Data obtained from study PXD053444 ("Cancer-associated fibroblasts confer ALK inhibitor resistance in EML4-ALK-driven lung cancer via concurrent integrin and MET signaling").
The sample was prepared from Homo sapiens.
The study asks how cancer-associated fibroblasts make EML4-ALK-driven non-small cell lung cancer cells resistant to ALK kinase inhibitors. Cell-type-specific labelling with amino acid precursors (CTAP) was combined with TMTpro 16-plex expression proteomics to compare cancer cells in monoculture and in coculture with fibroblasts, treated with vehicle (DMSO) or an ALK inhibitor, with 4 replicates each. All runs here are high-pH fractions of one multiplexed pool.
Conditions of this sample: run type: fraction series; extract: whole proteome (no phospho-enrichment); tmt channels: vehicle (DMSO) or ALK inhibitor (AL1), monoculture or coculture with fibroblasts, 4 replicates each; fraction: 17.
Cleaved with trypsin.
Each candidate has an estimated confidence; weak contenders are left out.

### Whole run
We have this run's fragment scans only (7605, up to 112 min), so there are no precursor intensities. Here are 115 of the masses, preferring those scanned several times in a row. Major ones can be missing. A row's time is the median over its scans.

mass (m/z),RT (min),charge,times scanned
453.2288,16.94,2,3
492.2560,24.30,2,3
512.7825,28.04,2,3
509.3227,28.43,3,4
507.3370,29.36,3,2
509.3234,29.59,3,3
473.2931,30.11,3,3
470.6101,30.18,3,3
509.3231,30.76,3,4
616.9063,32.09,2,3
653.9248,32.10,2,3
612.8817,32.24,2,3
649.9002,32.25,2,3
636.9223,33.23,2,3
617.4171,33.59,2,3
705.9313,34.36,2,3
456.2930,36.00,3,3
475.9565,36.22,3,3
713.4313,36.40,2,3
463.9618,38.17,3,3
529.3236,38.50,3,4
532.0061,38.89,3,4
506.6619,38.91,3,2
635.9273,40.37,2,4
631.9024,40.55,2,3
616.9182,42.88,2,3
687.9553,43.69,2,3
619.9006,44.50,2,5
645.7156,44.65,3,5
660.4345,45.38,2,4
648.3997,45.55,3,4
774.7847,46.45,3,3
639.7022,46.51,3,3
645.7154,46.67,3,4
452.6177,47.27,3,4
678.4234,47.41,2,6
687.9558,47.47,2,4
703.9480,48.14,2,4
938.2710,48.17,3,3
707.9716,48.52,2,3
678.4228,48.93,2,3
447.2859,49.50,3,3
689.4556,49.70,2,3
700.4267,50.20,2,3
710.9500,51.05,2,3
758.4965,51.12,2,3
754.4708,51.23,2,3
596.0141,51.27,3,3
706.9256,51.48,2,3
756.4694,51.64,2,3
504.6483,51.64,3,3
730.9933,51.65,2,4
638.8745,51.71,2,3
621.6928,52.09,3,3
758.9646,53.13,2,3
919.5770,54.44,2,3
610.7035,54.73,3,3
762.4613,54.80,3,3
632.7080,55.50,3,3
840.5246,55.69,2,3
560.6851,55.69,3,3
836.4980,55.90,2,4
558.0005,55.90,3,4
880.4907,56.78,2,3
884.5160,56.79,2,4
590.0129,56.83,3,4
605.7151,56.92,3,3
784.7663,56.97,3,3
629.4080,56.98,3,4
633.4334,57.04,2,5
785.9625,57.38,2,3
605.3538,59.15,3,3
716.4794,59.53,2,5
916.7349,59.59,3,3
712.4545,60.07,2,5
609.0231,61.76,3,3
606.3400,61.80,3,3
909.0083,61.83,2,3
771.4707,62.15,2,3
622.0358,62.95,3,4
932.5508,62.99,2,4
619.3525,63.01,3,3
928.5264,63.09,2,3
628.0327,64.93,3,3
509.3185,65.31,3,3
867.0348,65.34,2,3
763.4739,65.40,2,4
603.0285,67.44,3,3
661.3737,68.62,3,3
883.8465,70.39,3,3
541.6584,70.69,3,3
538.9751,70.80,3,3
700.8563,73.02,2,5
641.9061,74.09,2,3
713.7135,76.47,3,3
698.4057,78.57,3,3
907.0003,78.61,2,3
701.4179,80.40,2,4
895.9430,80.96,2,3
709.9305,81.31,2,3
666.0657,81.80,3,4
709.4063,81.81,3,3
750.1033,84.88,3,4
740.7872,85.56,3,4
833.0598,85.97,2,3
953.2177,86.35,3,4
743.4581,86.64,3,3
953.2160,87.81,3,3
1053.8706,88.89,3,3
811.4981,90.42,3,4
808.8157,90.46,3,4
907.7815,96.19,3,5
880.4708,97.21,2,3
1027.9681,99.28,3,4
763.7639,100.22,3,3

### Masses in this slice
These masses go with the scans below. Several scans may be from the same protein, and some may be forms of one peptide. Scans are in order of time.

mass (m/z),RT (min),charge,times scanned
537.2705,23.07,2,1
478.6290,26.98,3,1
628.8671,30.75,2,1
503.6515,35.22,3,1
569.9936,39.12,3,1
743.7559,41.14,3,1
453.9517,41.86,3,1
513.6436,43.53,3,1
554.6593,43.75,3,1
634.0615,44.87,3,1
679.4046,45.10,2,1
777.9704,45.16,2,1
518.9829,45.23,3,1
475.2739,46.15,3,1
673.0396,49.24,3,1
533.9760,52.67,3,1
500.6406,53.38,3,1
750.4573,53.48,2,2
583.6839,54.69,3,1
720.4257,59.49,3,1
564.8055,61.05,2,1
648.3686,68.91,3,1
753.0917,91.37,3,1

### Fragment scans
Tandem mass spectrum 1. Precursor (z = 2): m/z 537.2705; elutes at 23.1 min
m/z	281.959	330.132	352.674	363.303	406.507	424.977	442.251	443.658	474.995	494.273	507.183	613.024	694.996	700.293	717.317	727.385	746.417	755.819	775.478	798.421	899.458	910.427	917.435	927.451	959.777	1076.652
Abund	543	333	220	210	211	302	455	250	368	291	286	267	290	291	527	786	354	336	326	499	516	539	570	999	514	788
Marked peaks: no assignments
Putative IDs: none found

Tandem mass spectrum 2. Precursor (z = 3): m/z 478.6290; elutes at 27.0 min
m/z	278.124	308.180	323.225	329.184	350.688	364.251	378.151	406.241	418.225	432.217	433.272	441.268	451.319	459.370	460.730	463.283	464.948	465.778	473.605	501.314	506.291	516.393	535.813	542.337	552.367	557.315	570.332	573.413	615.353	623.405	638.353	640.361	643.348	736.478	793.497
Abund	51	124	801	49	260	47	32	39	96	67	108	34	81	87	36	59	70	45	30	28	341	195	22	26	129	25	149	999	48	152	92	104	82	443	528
Marked peaks: y3 (623.405) | b2 (570.332) | y2 (552.367) | b1 (433.272) | y1 (451.319) | b4++ (406.241) | a2 (542.337)
Putative IDs:
1. (+304.21)-QHQLATK(+304.21): 0.99
From: Ubiquitin carboxyl-terminal hydrolase 11 (USP11, P51784)

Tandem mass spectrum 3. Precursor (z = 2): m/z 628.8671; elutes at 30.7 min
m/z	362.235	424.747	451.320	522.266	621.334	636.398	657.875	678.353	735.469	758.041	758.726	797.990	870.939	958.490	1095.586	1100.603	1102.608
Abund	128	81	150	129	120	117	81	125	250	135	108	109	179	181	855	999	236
Marked peaks: y5 (735.469) | y1 (451.320) | b2 (522.266) | b1 (362.235) | b4 (678.353) | b3 (621.334) | y4 (636.398)
Putative IDs:
1. (+304.21)-GC(+57.02)VGGAK(+304.21): 0.99
From: Aladin (AAAS, Q9NRG9)

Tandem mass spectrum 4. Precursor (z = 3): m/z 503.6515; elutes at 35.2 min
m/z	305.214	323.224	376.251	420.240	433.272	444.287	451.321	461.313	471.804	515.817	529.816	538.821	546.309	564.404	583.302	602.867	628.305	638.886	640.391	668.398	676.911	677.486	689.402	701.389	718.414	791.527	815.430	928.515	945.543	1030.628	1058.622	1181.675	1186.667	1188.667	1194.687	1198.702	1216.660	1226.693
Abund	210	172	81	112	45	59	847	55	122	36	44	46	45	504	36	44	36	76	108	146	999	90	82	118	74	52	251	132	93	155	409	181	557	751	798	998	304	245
Marked peaks: y1 (451.321) | y2 (564.404) | b6 (1058.622) | b4-NH3 (815.430) | whole tag (305.214) | y6-H2O (1030.628) | b5-NH3 (928.515) | b3-NH3 (701.389) | b5 (945.543) | y3 (677.486) | b3 (718.414) | b1 (461.313) | y4 (791.527) | b6++ (529.816) | y6-H2O++ (515.817)
Putative IDs:
1. (+304.21)-RQENLLK(+304.21): 0.98
From: Golgin subfamily A member 4 (GOLGA4, Q13439)

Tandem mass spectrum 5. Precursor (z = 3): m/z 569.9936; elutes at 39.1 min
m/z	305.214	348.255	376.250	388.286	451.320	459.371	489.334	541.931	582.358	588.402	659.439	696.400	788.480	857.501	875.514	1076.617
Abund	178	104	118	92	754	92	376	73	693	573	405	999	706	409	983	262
Marked peaks: y3 (696.400) | b6 (875.514) | y1 (451.320) | b5 (788.480) | y2 (582.358) | b3 (588.402) | b6-H2O (857.501) | b4 (659.439) | b2 (489.334) | whole tag (305.214) | b1 (376.250) | a1 (348.255)
Putative IDs:
1. (+304.21)-ALVAESHNMK(+304.21): 0.99
From: RNA polymerase-associated protein RTF1 homolog (RTF1, Q92541)

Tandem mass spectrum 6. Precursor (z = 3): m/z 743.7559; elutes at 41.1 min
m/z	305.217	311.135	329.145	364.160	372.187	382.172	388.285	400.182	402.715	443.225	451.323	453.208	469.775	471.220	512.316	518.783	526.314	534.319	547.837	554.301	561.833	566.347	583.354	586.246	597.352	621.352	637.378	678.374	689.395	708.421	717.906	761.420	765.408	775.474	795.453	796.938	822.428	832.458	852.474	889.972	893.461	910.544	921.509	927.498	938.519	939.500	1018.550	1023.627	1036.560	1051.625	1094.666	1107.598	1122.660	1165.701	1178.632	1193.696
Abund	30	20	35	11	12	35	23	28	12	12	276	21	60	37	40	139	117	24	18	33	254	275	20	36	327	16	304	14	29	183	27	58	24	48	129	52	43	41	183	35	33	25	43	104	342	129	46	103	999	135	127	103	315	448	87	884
Marked peaks: y8 (1036.560) | b9 (1193.696) | a9 (1165.701) | b9++ (597.352) | b8 (1122.660) | y3 (637.378) | y1 (451.323) | y2 (566.347) | b8++ (561.833) | y6 (852.474) | y4 (708.421) | y8++ (518.783) | b7 (1051.625) | y5 (795.453) | y7 (939.500) | a8 (1094.666) | b7++ (526.314) | y9 (1107.598) | a7 (1023.627) | y10 (1178.632) | b6++ (469.775) | b13++ (761.420) | b14++ (796.938) | b5 (775.474) | y8-H2O (1018.550) | b6-NH3 (921.509) | b15++ (832.458) | internal PSGSAA (471.220) | internal PSGS (329.145) | b16++ (889.972) | y9++ (554.301) | b11++ (689.395) | internal PSGSA (400.182) | b12++ (717.906)
Putative IDs:
1. (+304.21)-RSGVAYIAAPSGSAADK(+304.21): 0.99
From: Bifunctional purine biosynthesis protein ATIC (ATIC, P31939)

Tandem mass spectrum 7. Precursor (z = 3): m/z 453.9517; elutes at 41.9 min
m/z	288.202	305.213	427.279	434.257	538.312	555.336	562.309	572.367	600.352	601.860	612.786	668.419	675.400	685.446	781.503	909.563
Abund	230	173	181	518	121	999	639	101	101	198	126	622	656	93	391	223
Marked peaks: y4-NH3 (555.336) | b3 (675.400) | b2 (562.309) | y5-NH3 (668.419) | b1 (434.257) | y6-NH3 (781.503) | y2 (288.202) | y7-NH3 (909.563) | y3-NH3 (427.279) | whole tag (305.213) | y4 (572.367) | y5 (685.446)
Putative IDs:
1. (+304.21)-EQLIQRLR: 0.90
From: Golgin subfamily A member 4 (GOLGA4, Q13439)

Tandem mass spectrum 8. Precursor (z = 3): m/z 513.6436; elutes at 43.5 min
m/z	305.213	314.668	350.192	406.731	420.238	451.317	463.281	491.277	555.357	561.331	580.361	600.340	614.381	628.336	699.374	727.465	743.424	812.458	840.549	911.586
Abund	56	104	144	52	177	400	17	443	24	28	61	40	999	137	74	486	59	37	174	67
Marked peaks: y2 (614.381) | y3 (727.465) | b2 (491.277) | y1 (451.317) | b1 (420.238) | y4 (840.549) | b4++ (350.192) | b3 (628.336) | b3++ (314.668) | b4 (699.374) | y5 (911.586) | whole tag (305.213) | b5++ (406.731) | a3 (600.340) | b5 (812.458)
Putative IDs:
1. (+304.21)-DAHALIYK(+304.21): 0.99
From: Large ribosomal subunit protein mL39 (MRPL39, Q9NYK5)

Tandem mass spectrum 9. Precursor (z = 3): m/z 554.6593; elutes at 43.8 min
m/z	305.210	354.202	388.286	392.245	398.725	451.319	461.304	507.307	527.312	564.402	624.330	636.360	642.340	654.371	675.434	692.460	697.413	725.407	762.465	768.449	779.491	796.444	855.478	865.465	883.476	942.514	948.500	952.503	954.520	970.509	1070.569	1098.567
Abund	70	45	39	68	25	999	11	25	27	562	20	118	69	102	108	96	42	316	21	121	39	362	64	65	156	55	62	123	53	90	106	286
Marked peaks: y1 (451.319) | y2 (564.402) | b7 (796.444) | b6 (725.407) | b10 (1098.567) | b8 (883.476) | b9-H2O (952.503) | a7 (768.449) | b5-H2O (636.360) | y3-NH3 (675.434) | a10 (1070.569) | b5 (654.371) | y3 (692.460) | b9 (970.509) | b8-H2O (865.465) | a8 (855.478) | a9 (942.514) | b6-H2O++ (354.202) | a6 (697.413) | y4 (779.491) | b7++ (398.725) | y4-NH3 (762.465)
Putative IDs:
1. RIPWTAASSQLK(+304.21): 0.99
From: SRA stem-loop-interacting RNA-binding protein, mitochondrial (SLIRP, Q9GZT3)

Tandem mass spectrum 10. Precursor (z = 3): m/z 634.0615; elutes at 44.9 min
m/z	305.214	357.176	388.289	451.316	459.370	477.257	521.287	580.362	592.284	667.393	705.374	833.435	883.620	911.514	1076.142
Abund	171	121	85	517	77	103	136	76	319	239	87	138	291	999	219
Marked peaks: y1 (451.316) | b3 (592.284) | y2 (883.620) | whole tag (305.214) | b5 (833.435) | internal DLQ (357.176) | b2 (477.257) | b4 (705.374)
Putative IDs:
1. (+304.21)-GDDLQAIK(+304.21)K(+304.21): 0.95
From: Heterogeneous nuclear ribonucleoproteins C1/C2 (HNRNPC, P07910)

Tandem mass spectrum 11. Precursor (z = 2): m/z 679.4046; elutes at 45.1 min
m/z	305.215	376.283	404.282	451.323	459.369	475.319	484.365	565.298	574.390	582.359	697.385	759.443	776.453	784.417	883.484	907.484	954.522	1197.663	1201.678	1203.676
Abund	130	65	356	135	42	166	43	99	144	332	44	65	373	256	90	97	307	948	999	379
Marked peaks: b5 (776.453) | b1 (404.282) | y2 (582.359) | y6 (954.522) | y4 (784.417) | b2 (475.319) | b3 (574.390) | y1 (451.323) | whole tag (305.215) | b6 (907.484) | y5 (883.484) | a1 (376.283) | y3 (697.385)
Putative IDs:
1. (+304.21)-VAVSDMK(+304.21): 0.99
From: Cytoplasmic aconitate hydratase (ACO1, P21399)

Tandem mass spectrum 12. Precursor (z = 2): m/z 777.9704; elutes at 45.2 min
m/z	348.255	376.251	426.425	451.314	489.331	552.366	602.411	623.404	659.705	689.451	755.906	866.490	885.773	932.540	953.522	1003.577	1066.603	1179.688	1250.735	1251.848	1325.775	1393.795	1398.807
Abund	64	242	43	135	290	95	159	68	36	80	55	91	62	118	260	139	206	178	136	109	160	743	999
Marked peaks: b2 (489.331) | y6 (953.522) | b1 (376.251) | y7 (1066.603) | y8 (1179.688) | b7 (1003.577) | y1 (451.314) | b6 (932.540) | y2 (552.366) | y5 (866.490) | b4 (689.451) | y3 (623.404) | a1 (348.255)
Putative IDs:
1. (+304.21)-AILSNEATK(+304.21): 0.99
From: Ubiquitin-like modifier-activating enzyme 6 (UBA6, A0AVT1)

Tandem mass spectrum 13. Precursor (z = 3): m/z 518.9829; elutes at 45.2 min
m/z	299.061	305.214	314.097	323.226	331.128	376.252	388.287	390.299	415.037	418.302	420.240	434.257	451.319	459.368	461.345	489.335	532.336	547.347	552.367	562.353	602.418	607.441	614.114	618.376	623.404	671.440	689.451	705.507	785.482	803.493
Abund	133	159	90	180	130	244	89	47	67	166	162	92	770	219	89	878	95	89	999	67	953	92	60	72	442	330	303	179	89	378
Same neutral mass as scan 12, in a different charge state and at about the same time. Shared peaks include scan 12's b1, b2, b4, y1, y2 and y3.
Marked peaks: y2 (552.367) | b3 (602.418) | b2 (489.335) | y1 (451.319) | y3 (623.404) | b5 (803.493) | b4-H2O (671.440) | b4 (689.451) | b1 (376.252) | whole tag (305.214) | b5-H2O (785.482) | a2 (461.345)
Putative IDs:
1. (+304.21)-AILSNEATK(+304.21): 0.99
From: Ubiquitin-like modifier-activating enzyme 6 (UBA6, A0AVT1)

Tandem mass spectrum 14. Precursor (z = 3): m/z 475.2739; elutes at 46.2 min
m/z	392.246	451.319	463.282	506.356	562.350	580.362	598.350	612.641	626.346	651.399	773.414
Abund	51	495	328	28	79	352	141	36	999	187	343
Marked peaks: b3 (626.346) | y1 (451.319) | y2 (580.362) | b4 (773.414) | b2 (463.282) | y3 (651.399) | a3 (598.350) | y2-H2O (562.350) | b1 (392.246)
Putative IDs:
1. (+304.21)-SAYFAEK(+304.21): 0.99
From: Annexin A4 (ANXA4, P09525)

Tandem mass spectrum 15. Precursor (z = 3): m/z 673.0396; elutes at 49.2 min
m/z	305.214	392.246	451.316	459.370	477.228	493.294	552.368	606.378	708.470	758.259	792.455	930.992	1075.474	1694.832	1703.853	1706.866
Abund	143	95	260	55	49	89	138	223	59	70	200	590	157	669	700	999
Marked peaks: y1 (451.316) | b3 (606.378) | b4 (792.455) | whole tag (305.214) | y2 (552.368) | b1 (392.246) | b2 (493.294) | y3 (708.470)
Putative IDs:
1. (+304.21)-STLWQEEMRTK(+304.21): 0.98
From: Myosin phosphatase Rho-interacting protein (MPRIP, Q6WCQ1)

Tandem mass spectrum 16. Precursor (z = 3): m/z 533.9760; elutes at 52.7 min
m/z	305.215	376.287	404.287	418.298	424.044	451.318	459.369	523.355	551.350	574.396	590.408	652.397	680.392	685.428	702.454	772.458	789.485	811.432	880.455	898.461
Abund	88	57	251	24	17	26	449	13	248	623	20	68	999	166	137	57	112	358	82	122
Marked peaks: no assignments
Putative IDs: none found

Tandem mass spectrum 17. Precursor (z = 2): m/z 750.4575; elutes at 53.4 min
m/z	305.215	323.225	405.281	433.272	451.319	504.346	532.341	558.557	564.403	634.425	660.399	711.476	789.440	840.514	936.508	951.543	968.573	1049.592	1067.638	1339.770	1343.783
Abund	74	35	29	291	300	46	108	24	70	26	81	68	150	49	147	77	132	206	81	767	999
Marked peaks: y1 (451.319) | b1 (433.272) | b6 (1049.592) | b4 (789.440) | b5 (936.508) | y5 (968.573) | b2 (532.341) | b3 (660.399) | y6 (1067.638) | y5-NH3 (951.543) | whole tag (305.215) | y2 (564.403) | y3 (711.476) | y4 (840.514) | a2 (504.346) | a1 (405.281)
Putative IDs:
1. (+304.21)-QVQEFLK(+304.21): 0.99
From: Protein disulfide-isomerase A4 (PDIA4, P13667)

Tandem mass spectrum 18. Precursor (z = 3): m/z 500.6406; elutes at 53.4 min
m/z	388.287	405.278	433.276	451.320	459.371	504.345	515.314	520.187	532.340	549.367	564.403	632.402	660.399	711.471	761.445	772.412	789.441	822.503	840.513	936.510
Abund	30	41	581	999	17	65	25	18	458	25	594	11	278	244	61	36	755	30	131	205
Same neutral mass as scan 17, in a different charge state and at about the same time. Shared peaks include that scan's b2, b3, b4, b5, y1, y2, y3 and y4.
Marked peaks: y1 (451.320) | b4 (789.441) | y2 (564.403) | b1 (433.276) | b2 (532.340) | b3 (660.399) | y3 (711.471) | b5 (936.510) | y4 (840.513) | a2 (504.345) | a4 (761.445) | a1 (405.278) | b4-NH3 (772.412) | y4-H2O (822.503) | b2-NH3 (515.314) | a3 (632.402)
Putative IDs:
1. (+304.21)-QVQEFLK(+304.21): 0.99
From: Protein disulfide-isomerase A4 (PDIA4, P13667)

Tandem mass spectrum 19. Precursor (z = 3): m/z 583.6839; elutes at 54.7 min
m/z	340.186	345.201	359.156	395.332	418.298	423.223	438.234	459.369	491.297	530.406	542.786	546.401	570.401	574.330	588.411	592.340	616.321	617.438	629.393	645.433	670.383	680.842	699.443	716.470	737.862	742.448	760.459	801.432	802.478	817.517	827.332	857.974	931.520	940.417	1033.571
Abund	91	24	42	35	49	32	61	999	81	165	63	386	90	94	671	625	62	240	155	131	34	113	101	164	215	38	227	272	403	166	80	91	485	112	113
Marked peaks: no assignments
Putative IDs: unknown

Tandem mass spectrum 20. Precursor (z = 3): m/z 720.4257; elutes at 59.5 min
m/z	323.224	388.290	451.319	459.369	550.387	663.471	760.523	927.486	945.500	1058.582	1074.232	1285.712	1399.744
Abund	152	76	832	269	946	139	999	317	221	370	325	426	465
Marked peaks: y4 (760.523) | y2 (550.387) | y1 (451.319) | b13 (1399.744) | b12 (1285.712) | b10 (1058.582) | b9-H2O (927.486) | b9 (945.500) | y3 (663.471)
Putative IDs:
1. RESVLTATSILNNPIVK(+304.21): 0.90
From: DBIRD complex subunit ZNF326 (ZNF326, Q5BKZ1)

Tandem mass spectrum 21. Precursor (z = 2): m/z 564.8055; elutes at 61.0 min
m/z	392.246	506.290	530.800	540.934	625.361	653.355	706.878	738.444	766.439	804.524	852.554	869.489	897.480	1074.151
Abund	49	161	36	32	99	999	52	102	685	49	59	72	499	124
Marked peaks: b3 (653.355) | b4 (766.439) | b5 (897.480) | b2 (506.290) | a4 (738.444) | a3 (625.361) | a5 (869.489) | b1 (392.246)
Putative IDs:
1. (+304.21)-SNFIMVN: 0.98
From: Negative elongation factor C/D (NELFCD, Q8IXH7)

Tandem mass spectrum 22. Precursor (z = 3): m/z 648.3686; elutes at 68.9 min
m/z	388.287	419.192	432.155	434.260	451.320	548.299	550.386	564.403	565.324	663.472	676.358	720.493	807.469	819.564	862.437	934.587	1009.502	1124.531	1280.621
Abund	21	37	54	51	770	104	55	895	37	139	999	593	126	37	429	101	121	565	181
Marked peaks: b3 (676.358) | y2 (564.403) | y1 (451.320) | y4 (720.493) | b6 (1124.531) | b4 (862.437) | b8 (1280.621) | y3 (663.472) | b5 (1009.502) | b2 (548.299) | y6 (934.587) | b1 (434.260) | y5 (819.564) | internal FDVG (419.192)
Putative IDs:
1. (+304.21)-ENQWFDVGVIK(+304.21): 0.99
From: Host cell factor 1 (HCFC1, P51610)

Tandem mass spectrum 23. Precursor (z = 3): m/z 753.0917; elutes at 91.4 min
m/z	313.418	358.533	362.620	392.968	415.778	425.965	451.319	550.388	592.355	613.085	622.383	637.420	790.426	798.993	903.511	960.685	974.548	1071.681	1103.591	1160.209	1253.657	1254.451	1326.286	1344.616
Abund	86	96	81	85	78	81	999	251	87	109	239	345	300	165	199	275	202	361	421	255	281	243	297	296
Marked peaks: y1 (451.319) | b7 (1103.591) | y3 (637.420) | b4 (790.426) | y2 (550.388) | b6 (974.548) | b5 (903.511)
Putative IDs:
1. (+304.21)-DIEQIAEFLEQSVK(+304.21): 0.98
From: DNA ligase 1 (LIG1, P18858)

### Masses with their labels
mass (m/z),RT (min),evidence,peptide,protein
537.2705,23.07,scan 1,no label,-
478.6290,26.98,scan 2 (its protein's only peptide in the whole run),(+304.21)-QHQLATK(+304.21),USP11 (rests on one peptide)
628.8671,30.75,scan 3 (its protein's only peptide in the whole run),(+304.21)-GC(+57.02)VGGAK(+304.21),AAAS (rests on one peptide)
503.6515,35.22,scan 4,(+304.21)-RQENLLK(+304.21),GOLGA4
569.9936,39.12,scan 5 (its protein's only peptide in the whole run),(+304.21)-ALVAESHNMK(+304.21),RTF1 (rests on one peptide)
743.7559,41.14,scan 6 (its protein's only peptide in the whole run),(+304.21)-RSGVAYIAAPSGSAADK(+304.21),ATIC (rests on one peptide)
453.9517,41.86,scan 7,(+304.21)-EQLIQRLR,GOLGA4
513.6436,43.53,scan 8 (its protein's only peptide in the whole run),(+304.21)-DAHALIYK(+304.21),MRPL39 (rests on one peptide)
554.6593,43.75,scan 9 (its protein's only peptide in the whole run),RIPWTAASSQLK(+304.21),SLIRP (rests on one peptide)
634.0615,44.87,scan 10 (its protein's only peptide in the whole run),(+304.21)-GDDLQAIK(+304.21)K(+304.21),HNRNPC (rests on one peptide)
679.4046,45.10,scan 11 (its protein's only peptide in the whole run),(+304.21)-VAVSDMK(+304.21),ACO1 (rests on one peptide)
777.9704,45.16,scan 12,(+304.21)-AILSNEATK(+304.21),UBA6
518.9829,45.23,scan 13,(+304.21)-AILSNEATK(+304.21),UBA6
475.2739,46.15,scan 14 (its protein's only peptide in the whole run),(+304.21)-SAYFAEK(+304.21),ANXA4 (rests on one peptide)
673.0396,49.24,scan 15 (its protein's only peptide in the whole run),(+304.21)-STLWQEEMRTK(+304.21),MPRIP (rests on one peptide)
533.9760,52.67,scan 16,no label,-
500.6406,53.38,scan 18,(+304.21)-QVQEFLK(+304.21),PDIA4
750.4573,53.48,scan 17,(+304.21)-QVQEFLK(+304.21),PDIA4
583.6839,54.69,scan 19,no label,-
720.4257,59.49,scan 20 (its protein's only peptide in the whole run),RESVLTATSILNNPIVK(+304.21),ZNF326 (rests on one peptide)
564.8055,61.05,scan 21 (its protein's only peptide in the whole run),(+304.21)-SNFIMVN,NELFCD (rests on one peptide)
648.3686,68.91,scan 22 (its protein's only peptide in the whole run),(+304.21)-ENQWFDVGVIK(+304.21),HCFC1 (rests on one peptide)
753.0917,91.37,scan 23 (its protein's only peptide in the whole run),(+304.21)-DIEQIAEFLEQSVK(+304.21),LIG1 (rests on one peptide)

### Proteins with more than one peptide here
- Scans 4 and 7: 2 peptides of Golgin subfamily A member 4 (GOLGA4, Q13439). These scans cover residues 137-144 and 290-296 of its 2230 residues.